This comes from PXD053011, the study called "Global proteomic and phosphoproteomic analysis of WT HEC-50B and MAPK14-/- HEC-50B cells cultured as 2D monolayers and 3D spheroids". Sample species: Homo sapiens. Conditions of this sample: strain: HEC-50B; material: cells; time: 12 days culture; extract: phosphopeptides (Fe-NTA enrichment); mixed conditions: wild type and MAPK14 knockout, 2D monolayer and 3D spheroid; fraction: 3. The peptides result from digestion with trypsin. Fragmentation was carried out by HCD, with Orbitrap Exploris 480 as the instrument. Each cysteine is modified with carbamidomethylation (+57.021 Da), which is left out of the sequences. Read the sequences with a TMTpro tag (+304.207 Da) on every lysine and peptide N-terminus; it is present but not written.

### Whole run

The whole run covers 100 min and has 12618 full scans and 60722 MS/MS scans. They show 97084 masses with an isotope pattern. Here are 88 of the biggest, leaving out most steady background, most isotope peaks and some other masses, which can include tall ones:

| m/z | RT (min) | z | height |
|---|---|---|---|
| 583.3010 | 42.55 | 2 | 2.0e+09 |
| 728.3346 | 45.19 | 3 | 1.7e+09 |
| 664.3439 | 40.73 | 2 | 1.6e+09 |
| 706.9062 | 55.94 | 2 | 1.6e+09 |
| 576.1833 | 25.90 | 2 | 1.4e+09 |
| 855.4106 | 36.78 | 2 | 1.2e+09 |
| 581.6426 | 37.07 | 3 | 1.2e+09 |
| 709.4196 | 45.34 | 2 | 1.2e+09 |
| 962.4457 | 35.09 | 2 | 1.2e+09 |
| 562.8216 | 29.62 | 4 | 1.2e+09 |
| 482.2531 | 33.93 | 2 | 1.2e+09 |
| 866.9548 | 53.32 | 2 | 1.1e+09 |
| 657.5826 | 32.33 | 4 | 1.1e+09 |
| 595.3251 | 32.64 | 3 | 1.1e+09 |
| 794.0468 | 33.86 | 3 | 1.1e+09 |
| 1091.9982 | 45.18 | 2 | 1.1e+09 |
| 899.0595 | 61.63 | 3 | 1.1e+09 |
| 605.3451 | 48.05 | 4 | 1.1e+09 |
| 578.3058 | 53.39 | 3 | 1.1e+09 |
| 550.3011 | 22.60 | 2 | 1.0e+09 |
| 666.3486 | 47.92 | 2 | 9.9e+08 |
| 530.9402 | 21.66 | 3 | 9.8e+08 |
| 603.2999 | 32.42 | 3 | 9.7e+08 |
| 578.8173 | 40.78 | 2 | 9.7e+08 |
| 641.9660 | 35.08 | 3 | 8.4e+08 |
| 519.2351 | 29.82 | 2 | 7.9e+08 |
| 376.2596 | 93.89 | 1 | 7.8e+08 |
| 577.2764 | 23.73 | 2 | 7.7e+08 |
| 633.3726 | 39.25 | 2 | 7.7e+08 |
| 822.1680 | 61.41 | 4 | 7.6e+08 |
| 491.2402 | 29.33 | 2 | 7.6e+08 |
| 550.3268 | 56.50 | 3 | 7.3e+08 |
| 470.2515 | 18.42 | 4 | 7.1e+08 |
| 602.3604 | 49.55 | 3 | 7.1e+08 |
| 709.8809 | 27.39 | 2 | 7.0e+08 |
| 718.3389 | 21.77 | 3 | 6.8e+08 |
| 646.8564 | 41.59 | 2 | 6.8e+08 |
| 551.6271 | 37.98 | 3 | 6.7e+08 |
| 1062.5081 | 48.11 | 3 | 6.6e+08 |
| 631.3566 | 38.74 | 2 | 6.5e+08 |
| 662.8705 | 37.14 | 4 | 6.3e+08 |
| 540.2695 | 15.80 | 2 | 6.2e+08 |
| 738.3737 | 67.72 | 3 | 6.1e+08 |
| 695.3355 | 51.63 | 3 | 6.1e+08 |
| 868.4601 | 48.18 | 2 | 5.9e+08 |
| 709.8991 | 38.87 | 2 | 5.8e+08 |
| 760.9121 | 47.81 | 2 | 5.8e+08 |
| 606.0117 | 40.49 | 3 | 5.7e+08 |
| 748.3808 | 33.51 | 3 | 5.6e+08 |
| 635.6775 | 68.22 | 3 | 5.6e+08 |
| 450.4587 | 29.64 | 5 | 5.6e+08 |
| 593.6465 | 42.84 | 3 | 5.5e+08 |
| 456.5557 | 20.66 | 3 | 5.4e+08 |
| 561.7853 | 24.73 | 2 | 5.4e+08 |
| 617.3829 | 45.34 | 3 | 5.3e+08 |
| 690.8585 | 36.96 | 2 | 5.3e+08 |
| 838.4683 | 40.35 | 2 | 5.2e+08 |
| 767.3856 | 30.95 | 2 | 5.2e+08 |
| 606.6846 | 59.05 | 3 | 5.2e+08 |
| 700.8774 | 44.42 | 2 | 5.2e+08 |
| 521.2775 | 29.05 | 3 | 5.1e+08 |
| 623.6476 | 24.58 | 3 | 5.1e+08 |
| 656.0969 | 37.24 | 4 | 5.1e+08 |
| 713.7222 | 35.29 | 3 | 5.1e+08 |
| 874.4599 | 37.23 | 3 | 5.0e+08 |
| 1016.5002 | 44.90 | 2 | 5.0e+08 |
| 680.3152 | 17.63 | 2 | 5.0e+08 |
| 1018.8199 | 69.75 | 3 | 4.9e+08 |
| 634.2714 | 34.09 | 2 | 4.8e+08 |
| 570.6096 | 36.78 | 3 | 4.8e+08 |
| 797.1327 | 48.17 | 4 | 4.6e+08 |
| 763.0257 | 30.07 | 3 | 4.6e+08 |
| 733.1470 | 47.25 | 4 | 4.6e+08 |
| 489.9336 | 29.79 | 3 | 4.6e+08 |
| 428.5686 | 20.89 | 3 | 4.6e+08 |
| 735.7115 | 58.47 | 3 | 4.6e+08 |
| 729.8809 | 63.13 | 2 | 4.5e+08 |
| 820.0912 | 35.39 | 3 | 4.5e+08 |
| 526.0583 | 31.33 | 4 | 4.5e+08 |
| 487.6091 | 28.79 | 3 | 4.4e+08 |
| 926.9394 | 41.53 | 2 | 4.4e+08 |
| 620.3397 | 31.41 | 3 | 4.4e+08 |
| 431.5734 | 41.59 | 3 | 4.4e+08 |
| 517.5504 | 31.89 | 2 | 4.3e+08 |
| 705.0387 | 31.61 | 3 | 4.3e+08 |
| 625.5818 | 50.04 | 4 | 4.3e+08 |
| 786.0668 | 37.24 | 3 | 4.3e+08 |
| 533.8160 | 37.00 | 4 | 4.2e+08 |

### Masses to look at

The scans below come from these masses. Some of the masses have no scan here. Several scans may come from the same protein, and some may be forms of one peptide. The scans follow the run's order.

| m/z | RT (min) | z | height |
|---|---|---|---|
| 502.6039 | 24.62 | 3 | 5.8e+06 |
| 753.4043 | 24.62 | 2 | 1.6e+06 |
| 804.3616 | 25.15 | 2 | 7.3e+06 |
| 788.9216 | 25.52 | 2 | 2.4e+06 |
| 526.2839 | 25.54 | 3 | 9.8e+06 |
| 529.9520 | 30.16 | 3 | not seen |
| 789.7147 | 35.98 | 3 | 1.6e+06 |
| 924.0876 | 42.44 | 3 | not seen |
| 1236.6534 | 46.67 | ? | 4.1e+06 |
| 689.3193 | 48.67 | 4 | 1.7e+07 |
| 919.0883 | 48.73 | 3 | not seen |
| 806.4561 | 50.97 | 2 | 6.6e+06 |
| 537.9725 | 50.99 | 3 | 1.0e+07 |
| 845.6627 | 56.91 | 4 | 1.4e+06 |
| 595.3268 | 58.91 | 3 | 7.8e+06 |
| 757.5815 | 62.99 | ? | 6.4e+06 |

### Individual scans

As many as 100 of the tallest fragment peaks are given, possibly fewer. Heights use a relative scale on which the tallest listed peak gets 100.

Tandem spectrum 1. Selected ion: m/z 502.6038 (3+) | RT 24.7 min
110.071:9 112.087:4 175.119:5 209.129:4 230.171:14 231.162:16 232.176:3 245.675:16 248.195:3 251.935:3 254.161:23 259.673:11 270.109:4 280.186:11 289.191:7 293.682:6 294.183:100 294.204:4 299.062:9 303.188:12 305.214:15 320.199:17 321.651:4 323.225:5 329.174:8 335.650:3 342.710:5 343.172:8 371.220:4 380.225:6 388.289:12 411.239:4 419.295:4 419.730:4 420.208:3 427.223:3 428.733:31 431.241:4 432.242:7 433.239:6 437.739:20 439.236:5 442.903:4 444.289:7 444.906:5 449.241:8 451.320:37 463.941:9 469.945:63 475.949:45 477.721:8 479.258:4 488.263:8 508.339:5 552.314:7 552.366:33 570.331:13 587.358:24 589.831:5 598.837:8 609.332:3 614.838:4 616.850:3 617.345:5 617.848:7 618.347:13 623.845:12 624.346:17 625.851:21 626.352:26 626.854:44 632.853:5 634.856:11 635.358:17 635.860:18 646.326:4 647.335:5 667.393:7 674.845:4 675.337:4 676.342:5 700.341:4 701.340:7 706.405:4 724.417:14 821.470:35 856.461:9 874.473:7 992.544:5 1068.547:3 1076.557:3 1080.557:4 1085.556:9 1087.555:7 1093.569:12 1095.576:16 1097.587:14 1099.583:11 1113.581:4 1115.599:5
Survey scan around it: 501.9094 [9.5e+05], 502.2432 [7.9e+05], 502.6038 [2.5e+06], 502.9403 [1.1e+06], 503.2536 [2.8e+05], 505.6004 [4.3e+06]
Peak identities:
  451.320 y1
  552.366 y2
  667.393 y3
  724.417 y4
  821.470 y5
  411.239 y5²⁺
  231.162 b1²⁺
  259.673 b2²⁺
  343.172 b3²⁺
  420.208 b5²⁺
  477.721 b6²⁺
  706.405 y4-H2O
  587.358 b3-H3PO4
  294.183 b3-H3PO4²⁺
  342.710 b4-H3PO4²⁺
  371.220 b5-H3PO4²⁺
  856.461 b6-H3PO4
  428.733 b6-H3PO4²⁺
  479.258 b7-H3PO4²⁺
  469.945 precursor-H3PO4³⁺
  270.109 internal PGD
  112.087 R-NH3 immonium
  305.214 cleaved tag
Peptide: RGS(+79.97)PGDTK
Confidence: very high
Protein: Microtubule cross-linking factor 1 (MTCL1, Q9Y4B5)

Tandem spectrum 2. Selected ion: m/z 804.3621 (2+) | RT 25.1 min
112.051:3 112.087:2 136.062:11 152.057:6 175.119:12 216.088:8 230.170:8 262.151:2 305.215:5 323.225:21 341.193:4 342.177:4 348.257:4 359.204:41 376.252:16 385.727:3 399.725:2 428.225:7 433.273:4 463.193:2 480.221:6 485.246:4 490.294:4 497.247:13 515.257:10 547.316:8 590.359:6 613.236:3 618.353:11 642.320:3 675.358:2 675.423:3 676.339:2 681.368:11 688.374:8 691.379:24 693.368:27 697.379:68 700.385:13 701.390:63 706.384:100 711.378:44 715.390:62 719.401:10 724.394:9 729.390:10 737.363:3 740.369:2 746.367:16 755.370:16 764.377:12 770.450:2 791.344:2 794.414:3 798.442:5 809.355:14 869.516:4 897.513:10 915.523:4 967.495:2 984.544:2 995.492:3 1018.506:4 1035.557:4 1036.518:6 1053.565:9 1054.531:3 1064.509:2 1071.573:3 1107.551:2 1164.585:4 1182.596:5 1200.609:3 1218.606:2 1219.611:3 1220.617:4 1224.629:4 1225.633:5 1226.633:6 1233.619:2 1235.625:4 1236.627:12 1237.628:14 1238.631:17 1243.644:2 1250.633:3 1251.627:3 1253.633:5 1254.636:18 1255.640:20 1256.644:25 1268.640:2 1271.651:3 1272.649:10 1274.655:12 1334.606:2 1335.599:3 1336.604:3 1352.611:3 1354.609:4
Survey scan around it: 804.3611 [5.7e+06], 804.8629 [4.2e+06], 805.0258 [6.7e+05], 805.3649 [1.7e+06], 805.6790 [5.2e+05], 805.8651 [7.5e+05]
Peak identities:
  175.119 y1
  262.151 y2
  359.204 y3
  613.236 y5
  809.355 y7
  376.252 b1
  433.273 b2
  490.294 b3
  547.316 b4
  618.353 b5
  995.492 b8
  341.193 y3-H2O
  342.177 y3-NH3
  428.225 y4-H3PO4
  515.257 y5-H3PO4
  711.378 y7-H3PO4
  791.344 y7-H2O
  701.390 b6-H3PO4
  798.442 b7-H3PO4
  897.513 b8-H3PO4
  984.544 b9-H3PO4
  1064.509 b9-H2O
  348.257 a1
  590.359 a5
  967.495 a8
  755.370 precursor-H3PO4²⁺
  112.087 R-NH3 immonium
  305.215 cleaved tag
Peptide: AGGGAT(+79.97)PVSS(+79.97)PSR
Confidence: very high
Protein: Microtubule cross-linking factor 1 (MTCL1, Q9Y4B5)

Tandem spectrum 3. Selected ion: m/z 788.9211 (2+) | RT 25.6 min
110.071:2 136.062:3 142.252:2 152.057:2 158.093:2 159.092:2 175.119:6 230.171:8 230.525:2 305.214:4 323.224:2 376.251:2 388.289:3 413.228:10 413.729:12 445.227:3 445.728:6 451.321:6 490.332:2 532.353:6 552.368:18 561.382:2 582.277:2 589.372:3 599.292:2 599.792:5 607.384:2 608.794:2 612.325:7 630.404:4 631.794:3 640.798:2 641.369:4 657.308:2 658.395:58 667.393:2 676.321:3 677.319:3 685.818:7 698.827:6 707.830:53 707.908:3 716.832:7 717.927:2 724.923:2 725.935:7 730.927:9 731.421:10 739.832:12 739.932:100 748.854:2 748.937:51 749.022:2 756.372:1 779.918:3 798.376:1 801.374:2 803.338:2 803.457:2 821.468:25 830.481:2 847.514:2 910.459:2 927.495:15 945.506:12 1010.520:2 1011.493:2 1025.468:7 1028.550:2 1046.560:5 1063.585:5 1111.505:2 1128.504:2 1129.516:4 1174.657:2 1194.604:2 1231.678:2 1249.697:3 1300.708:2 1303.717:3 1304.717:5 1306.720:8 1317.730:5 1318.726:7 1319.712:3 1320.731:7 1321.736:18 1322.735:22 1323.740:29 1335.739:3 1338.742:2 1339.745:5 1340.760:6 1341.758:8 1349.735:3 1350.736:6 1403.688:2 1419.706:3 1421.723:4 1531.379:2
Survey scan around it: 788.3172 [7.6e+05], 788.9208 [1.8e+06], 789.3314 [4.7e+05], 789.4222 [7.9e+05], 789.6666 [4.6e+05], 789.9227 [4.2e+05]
Against scan 1, this peptide measures about 71.04 Da heavier. Recurring here: scan 1's y1, y2, y3 and y5.
Peak identities:
  451.321 y1
  552.368 y2
  667.393 y3
  821.468 y5
  376.251 b1
  532.353 b2
  589.372 b3
  756.372 b4
  1025.468 b7
  803.457 y5-H2O
  658.395 b4-H3PO4
  927.495 b7-H3PO4
  1028.550 b8-H3PO4
  561.382 a3
  739.932 precursor-H3PO4²⁺
  779.918 precursor-H2O²⁺
  305.214 cleaved tag
Peptide: ARGS(+79.97)PGDTK
Confidence: very high
Protein: Microtubule cross-linking factor 1 (MTCL1, Q9Y4B5)

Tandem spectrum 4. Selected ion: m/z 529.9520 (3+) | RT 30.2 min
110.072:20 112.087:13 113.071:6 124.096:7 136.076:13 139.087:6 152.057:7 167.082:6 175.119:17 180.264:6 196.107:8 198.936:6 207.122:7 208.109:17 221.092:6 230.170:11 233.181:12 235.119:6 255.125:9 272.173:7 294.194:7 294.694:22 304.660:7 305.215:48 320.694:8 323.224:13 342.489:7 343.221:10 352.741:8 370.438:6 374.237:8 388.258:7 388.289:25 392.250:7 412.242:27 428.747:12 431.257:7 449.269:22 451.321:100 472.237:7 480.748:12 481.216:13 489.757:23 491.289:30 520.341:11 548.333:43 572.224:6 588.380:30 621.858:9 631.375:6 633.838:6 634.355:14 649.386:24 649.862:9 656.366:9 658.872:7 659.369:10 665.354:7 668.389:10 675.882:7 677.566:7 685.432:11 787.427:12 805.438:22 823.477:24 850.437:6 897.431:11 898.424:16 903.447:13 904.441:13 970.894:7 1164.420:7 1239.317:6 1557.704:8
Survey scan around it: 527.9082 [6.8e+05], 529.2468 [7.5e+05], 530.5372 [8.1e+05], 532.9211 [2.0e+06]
Peak identities:
  451.321 y1
  588.380 y2
  294.694 y2²⁺
  685.432 y3
  343.221 y3²⁺
  392.250 b1
  449.269 b2
  548.333 b3
  649.386 b4
  431.257 b2-H2O
  631.375 b4-H2O
  805.438 b6-H3PO4
  520.341 a3
  110.072 H immonium
  305.215 cleaved tag
Peptide: SGVTSS(+79.97)PHK
Confidence: moderate
Other possibilities: SGVTS(+79.97)SPHK - very low
The fragments leave the site open.
Protein: Microtubule cross-linking factor 1 (MTCL1, Q9Y4B5)

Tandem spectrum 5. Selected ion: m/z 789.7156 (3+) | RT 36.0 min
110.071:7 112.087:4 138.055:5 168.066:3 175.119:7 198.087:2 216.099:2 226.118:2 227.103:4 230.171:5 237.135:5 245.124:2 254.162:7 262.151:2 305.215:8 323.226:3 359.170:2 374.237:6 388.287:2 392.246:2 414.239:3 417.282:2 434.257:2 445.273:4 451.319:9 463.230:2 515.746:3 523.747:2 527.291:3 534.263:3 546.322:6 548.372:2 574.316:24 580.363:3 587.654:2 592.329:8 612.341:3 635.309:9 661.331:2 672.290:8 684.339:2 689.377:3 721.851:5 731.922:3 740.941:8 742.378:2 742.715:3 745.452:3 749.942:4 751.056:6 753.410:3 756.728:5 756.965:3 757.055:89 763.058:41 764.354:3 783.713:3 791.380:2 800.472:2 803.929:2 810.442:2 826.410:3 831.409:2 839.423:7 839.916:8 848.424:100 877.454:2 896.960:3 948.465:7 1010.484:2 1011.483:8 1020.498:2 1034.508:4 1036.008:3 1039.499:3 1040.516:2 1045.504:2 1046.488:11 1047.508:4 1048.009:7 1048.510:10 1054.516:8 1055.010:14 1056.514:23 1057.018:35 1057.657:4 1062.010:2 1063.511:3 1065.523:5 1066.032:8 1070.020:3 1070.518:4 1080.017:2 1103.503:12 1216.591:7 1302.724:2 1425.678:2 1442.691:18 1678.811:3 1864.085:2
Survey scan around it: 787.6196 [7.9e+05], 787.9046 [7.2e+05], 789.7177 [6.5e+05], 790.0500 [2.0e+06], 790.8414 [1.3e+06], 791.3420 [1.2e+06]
Peak identities:
  175.119 y1
  262.151 y2
  534.263 y5
  635.309 y6
  764.354 y7
  1046.488 y10
  523.747 y10²⁺
  1103.503 y11
  1216.591 y12
  1442.691 y14
  721.851 y14²⁺
  848.424 y16²⁺
  948.465 y18²⁺
  672.290 b3
  463.230 b5²⁺
  661.331 b9²⁺
  245.124 y2-NH3
  359.170 y3-NH3
  791.380 y15-NH3²⁺
  1678.811 y16-NH3
  839.423 y16-H2O²⁺
  839.916 y16-NH3²⁺
  445.273 b2-H3PO4
  574.316 b3-H3PO4
  414.239 b5-H3PO4²⁺
  527.291 b7-H3PO4²⁺
  612.341 b9-H3PO4²⁺
  689.377 b11-H3PO4²⁺
  753.410 b12-H3PO4²⁺
  896.960 b15-H3PO4²⁺
  757.055 precursor-H3PO4³⁺
  783.713 precursor-H2O³⁺
  198.087 internal TN-H2O
  216.099 internal TN
  227.103 internal EP
  254.162 internal PR
  112.087 R-NH3 immonium
  305.215 cleaved tag
Peptide: S(+79.97)AEPRPELGPGQETGTNSR
Confidence: very high
Protein: Microtubule cross-linking factor 1 (MTCL1, Q9Y4B5)

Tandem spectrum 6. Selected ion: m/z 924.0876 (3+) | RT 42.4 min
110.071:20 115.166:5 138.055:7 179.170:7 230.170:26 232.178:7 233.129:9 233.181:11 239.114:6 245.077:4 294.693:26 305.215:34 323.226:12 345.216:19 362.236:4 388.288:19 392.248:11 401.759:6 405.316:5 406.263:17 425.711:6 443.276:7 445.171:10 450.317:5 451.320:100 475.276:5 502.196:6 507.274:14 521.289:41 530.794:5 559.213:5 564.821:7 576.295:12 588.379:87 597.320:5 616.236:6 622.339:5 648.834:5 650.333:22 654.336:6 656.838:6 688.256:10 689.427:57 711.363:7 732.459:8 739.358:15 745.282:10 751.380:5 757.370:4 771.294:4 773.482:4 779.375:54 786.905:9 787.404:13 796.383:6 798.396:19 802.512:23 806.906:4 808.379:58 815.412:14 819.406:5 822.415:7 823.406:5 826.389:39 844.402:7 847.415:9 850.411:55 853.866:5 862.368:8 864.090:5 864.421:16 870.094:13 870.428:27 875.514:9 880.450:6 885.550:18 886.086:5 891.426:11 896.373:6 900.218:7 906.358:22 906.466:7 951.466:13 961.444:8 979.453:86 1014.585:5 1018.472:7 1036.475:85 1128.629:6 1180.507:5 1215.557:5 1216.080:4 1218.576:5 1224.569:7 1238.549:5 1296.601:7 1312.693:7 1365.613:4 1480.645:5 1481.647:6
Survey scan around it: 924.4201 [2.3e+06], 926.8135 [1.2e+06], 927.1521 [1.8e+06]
Peak identities:
  451.320 y1
  588.379 y2
  294.693 y2²⁺
  689.427 y3
  345.216 y3²⁺
  802.512 y4
  401.759 y4²⁺
  475.276 y5²⁺
  654.336 y8²⁺
  406.263 b1
  521.289 b2
  650.333 b3
  779.375 b4
  850.411 b5
  979.453 b6
  1036.475 b7
  1296.601 b9
  885.550 y5-CH4SO
  443.276 y5-CH4SO²⁺
  1014.585 y6-CH4SO
  530.794 y6-H2O²⁺
  1128.629 y7-CH4SO
  847.415 y12-H3PO4²⁺
  961.444 b6-H2O
  1018.472 b7-H2O
  1365.613 b10-H3PO4
  1480.645 b11-H3PO4
  622.339 a3
  751.380 a4
  822.415 a5
  891.426 precursor-H3PO4³⁺
  239.114 internal TH
  245.077 internal DE
  110.071 H immonium
  305.215 cleaved tag
  1481.647 b11-H3PO4 isotope
Peptide: TDEEAEGPYS(+79.97)DNEM(+15.99)LTHK
Confidence: very high
Protein: Receptor expression-enhancing protein 3 (REEP3, Q6NUK4)

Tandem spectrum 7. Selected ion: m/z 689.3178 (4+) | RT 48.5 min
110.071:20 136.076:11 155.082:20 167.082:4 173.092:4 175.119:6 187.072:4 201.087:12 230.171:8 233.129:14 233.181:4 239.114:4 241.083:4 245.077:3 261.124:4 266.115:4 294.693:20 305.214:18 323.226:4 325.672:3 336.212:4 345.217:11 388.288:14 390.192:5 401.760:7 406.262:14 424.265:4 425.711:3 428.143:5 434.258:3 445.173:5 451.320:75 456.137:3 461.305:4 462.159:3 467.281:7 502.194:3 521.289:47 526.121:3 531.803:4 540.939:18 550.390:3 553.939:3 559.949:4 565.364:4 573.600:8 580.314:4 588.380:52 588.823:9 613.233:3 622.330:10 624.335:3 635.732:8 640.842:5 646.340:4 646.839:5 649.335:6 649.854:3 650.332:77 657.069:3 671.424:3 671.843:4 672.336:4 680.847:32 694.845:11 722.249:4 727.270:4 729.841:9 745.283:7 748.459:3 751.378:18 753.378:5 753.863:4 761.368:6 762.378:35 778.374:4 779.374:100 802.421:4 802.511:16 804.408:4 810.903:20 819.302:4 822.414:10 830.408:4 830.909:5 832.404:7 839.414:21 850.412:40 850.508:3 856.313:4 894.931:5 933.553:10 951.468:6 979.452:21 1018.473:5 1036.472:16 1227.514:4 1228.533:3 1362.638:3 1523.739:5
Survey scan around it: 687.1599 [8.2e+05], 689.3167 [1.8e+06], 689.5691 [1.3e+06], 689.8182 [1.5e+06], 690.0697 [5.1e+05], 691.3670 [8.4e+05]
Relative to scan 6, the neutral mass is about 16.00 Da lighter. Shared peaks include scan 6's b6, b7, y1, y2, y2²⁺, y3²⁺, y4 and y4²⁺. Shifted by that mass, divided by the ion's charge: scan 6's y5²⁺ to 467.281, y8²⁺ to 646.340.
Peak identities:
  451.320 y1
  588.380 y2
  294.693 y2²⁺
  345.217 y3²⁺
  802.511 y4
  401.760 y4²⁺
  933.553 y5
  467.281 y5²⁺
  531.803 y6²⁺
  588.823 y7²⁺
  646.340 y8²⁺
  729.841 y9²⁺
  573.600 y11³⁺
  406.262 b1
  521.289 b2
  650.332 b3
  779.374 b4
  850.412 b5
  979.452 b6
  1036.472 b7
  336.212 y3-H2O²⁺
  580.314 y7-NH3²⁺
  680.847 y9-H3PO4²⁺
  1523.739 y10-H3PO4
  762.378 y10-H3PO4²⁺
  810.903 y11-H3PO4²⁺
  839.414 y12-H3PO4²⁺
  761.368 b4-H2O
  832.404 b5-H2O
  1018.473 b7-H2O
  751.378 a4
  822.414 a5
  155.082 internal GP
  173.092 internal EA-CO
  187.072 internal EG
  201.087 internal EA
  233.129 internal PY-CO
  239.114 internal TH
  245.077 internal DE
  261.124 internal PY
  526.121 internal S(+79.97)DNE
  110.071 H immonium
  136.076 Y immonium
  305.214 cleaved tag
  646.839 y8²⁺ isotope
Peptide: TDEEAEGPYS(+79.97)DNEMLTHK
Confidence: very high
Protein: Receptor expression-enhancing protein 3 (REEP3, Q6NUK4)

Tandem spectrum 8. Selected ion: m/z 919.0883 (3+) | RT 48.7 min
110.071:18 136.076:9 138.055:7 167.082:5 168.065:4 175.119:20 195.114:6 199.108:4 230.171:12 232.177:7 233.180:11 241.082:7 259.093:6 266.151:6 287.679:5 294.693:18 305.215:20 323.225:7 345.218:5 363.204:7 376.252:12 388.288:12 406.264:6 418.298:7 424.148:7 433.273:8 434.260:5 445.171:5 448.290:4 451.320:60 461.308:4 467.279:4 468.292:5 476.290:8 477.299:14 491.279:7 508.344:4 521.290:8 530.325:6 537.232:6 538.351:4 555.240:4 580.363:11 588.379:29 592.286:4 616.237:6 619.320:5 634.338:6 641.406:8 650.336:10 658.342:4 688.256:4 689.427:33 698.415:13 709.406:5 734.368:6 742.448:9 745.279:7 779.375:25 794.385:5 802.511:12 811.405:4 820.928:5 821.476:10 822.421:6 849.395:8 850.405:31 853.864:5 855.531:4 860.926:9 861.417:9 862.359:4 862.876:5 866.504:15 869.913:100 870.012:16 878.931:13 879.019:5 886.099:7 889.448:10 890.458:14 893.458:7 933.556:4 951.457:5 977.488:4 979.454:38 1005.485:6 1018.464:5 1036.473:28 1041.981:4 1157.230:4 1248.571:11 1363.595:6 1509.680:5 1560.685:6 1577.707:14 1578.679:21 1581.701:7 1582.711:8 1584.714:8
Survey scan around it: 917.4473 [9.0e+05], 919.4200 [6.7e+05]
Peak identities:
  451.320 y1
  588.379 y2
  294.693 y2²⁺
  689.427 y3
  345.218 y3²⁺
  802.511 y4
  933.556 y5
  467.279 y5²⁺
  406.264 b1
  521.290 b2
  650.336 b3
  779.375 b4
  850.405 b5
  979.454 b6
  1036.473 b7
  1018.464 b7-H2O
  822.421 a5
  951.457 a6
  886.099 precursor-H3PO4³⁺
  110.071 H immonium
  136.076 Y immonium
  305.215 cleaved tag
Peptide: TDEEAEGPYS(+79.97)DNEMLTHK with an M+1 precursor
Confidence: moderate
Other possibilities: TDEEAEGPY(+79.97)SDNEMLTHK with an M+1 precursor - very low
The fragments leave the site open.
Protein: Receptor expression-enhancing protein 3 (REEP3, Q6NUK4)

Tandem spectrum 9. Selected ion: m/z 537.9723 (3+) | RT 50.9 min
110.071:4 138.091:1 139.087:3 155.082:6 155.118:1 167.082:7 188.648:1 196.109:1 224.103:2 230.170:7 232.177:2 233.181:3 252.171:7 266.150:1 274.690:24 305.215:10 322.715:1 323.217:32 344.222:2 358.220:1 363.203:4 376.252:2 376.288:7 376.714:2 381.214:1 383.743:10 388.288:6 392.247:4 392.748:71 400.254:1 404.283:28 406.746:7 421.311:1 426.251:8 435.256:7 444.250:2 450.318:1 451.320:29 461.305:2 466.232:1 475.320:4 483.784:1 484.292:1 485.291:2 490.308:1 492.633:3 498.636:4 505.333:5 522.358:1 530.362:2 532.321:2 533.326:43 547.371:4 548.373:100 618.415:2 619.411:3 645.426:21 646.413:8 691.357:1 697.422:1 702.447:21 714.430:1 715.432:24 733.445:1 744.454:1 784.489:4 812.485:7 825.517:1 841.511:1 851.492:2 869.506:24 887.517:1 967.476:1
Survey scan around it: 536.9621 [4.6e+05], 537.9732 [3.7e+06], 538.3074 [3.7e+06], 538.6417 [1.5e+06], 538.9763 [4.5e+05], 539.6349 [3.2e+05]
Peak identities:
  451.320 y1
  548.373 y2
  274.690 y2²⁺
  645.426 y3
  323.217 y3²⁺
  702.447 y4
  400.254 y5²⁺
  404.283 b1
  533.326 b2
  646.413 b3
  967.476 b6
  530.362 y2-H2O
  715.432 b4-H3PO4
  812.485 b5-H3PO4
  869.506 b6-H3PO4
  376.288 a1
  505.333 a2
  618.415 a3
  155.082 internal PG
  305.215 cleaved tag
Peptide: VELS(+79.97)PGPPK
Confidence: very high
Protein: Pseudouridylate synthase RPUSD2 (RPUSD2, Q8IZ73)

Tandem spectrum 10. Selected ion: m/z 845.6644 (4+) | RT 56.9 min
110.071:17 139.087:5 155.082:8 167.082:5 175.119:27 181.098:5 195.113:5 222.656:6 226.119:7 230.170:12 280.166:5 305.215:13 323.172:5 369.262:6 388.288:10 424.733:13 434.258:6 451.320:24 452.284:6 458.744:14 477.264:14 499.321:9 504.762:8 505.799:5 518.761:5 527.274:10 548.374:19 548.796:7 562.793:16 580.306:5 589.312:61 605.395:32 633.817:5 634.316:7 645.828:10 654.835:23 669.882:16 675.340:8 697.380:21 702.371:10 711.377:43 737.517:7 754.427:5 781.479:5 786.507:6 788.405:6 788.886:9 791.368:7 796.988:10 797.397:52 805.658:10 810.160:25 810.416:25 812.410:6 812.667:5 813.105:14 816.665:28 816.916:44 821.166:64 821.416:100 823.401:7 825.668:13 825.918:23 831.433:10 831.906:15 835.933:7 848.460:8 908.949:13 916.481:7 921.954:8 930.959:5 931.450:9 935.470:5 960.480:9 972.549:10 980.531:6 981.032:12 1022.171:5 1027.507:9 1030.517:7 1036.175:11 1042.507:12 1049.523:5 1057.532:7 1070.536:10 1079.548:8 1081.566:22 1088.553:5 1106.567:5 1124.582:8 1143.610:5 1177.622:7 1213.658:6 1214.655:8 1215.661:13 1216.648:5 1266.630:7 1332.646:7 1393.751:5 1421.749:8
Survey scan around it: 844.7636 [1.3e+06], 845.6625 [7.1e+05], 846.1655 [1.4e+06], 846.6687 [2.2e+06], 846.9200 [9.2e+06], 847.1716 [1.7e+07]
Peak identities:
  175.119 y1
  222.656 y3²⁺
  848.460 y7
  424.733 y7²⁺
  1177.622 y10
  589.312 y10²⁺
  675.340 y12²⁺
  797.397 y14²⁺
  434.258 b1
  916.481 b6
  458.744 b6²⁺
  527.274 b7²⁺
  1124.582 b8
  562.793 b8²⁺
  654.835 b10²⁺
  1421.749 b11
  711.377 b11²⁺
  831.433 y7-NH3
  960.480 y8-NH3
  580.306 y10-H2O²⁺
  1332.646 y12-NH3
  788.886 y14-NH3²⁺
  831.906 y15-H3PO4²⁺
  930.959 y17-H3PO4²⁺
  1079.548 y20-H3PO4²⁺
  518.761 b7-NH3²⁺
  1106.567 b8-H2O
  645.828 b10-H2O²⁺
  702.371 b11-H2O²⁺
  1393.751 a11
  821.166 precursor-H3PO4⁴⁺
  155.082 internal GP
  110.071 H immonium
  305.215 cleaved tag
  821.416 precursor-H3PO4⁴⁺ isotope
Peptide: EGPGRDHAPSIPTS(+79.97)PFGDSLESSTELRR
Confidence: very high
Protein: Microtubule cross-linking factor 1 (MTCL1, Q9Y4B5)

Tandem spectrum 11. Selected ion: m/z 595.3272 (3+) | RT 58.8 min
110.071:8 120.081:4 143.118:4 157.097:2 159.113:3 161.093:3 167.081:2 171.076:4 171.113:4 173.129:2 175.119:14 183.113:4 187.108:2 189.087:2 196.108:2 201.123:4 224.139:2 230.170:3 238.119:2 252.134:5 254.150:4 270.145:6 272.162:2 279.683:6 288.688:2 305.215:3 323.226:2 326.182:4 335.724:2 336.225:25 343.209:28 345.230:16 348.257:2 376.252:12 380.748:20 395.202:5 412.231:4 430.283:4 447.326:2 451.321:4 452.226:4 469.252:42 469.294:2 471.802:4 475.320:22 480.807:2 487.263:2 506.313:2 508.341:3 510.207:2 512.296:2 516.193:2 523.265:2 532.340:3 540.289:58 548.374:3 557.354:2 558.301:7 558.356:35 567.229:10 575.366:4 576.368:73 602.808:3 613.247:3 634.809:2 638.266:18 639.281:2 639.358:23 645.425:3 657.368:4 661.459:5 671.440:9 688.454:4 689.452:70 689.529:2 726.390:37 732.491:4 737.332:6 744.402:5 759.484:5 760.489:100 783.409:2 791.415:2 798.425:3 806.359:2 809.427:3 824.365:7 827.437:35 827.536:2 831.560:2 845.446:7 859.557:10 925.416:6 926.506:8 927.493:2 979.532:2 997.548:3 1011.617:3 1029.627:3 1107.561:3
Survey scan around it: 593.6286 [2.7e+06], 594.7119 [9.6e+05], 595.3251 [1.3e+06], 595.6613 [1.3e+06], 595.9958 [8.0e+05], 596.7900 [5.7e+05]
Peak identities:
  175.119 y1
  343.209 y3
  510.207 y4
  567.229 y5
  638.266 y6
  737.332 y7
  824.365 y8
  925.416 y9
  376.252 b1
  475.320 b2
  576.368 b3
  689.452 b4
  760.489 b5
  859.557 b6
  326.182 y3-NH3
  412.231 y4-H3PO4
  469.252 y5-H3PO4
  540.289 y6-H3PO4
  639.358 y7-H3PO4
  726.390 y8-H3PO4
  806.359 y8-H2O
  827.437 y9-H3PO4
  926.506 y10-H3PO4
  997.548 y11-H3PO4
  558.356 b3-H2O
  671.440 b4-H2O
  1029.627 b8-H2O
  348.257 a1
  447.326 a2
  548.374 a3
  661.459 a4
  732.491 a5
  831.560 a6
  143.118 internal AV-CO
  159.113 internal SV-CO
  161.093 internal TS-CO
  171.076 internal TS-H2O
  171.113 internal AV
  173.129 internal VT-CO
  183.113 internal VT-H2O
  187.108 internal SV
  189.087 internal TS
  201.123 internal VT
  254.150 internal AVT-H2O
  272.162 internal AVT
  305.215 cleaved tag
Peptide: AVTLAVTSVAGS(+79.97)PAR
Confidence: very high
Protein: Microtubule cross-linking factor 1 (MTCL1, Q9Y4B5)

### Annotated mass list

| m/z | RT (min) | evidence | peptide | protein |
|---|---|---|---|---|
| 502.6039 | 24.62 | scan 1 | RGS(+79.97)PGDTK | MTCL1 |
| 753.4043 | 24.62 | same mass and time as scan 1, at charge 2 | RGS(+79.97)PGDTK | MTCL1 |
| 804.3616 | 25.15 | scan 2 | AGGGAT(+79.97)PVSS(+79.97)PSR | MTCL1 |
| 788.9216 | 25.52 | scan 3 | ARGS(+79.97)PGDTK | MTCL1 |
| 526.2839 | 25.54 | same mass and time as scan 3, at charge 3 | ARGS(+79.97)PGDTK | MTCL1 |
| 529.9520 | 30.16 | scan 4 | SGVTSS(+79.97)PHK (site uncertain) | MTCL1 |
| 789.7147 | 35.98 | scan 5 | S(+79.97)AEPRPELGPGQETGTNSR | MTCL1 |
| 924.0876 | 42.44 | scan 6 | TDEEAEGPYS(+79.97)DNEM(+15.99)LTHK | REEP3 |
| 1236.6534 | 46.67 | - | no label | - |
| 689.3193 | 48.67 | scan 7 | TDEEAEGPYS(+79.97)DNEMLTHK | REEP3 |
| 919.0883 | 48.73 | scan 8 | TDEEAEGPYS(+79.97)DNEMLTHK with an M+1 precursor (site uncertain) | REEP3 |
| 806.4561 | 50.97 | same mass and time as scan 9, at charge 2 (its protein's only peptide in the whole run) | VELS(+79.97)PGPPK | RPUSD2 (rests on one peptide) |
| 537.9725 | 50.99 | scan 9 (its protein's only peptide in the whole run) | VELS(+79.97)PGPPK | RPUSD2 (rests on one peptide) |
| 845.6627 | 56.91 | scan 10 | EGPGRDHAPSIPTS(+79.97)PFGDSLESSTELRR | MTCL1 |
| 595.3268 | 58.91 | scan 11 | AVTLAVTSVAGS(+79.97)PAR | MTCL1 |
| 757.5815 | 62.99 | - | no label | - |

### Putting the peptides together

- Scans 1, 2, 3, 4, 5, 10 and 11: 7 peptides of Microtubule cross-linking factor 1 (MTCL1, Q9Y4B5). These scans cover residues 185-199, 609-636, 1538-1546, 1656-1664, 1670-1682 and 1791-1809 of its 1905 residues.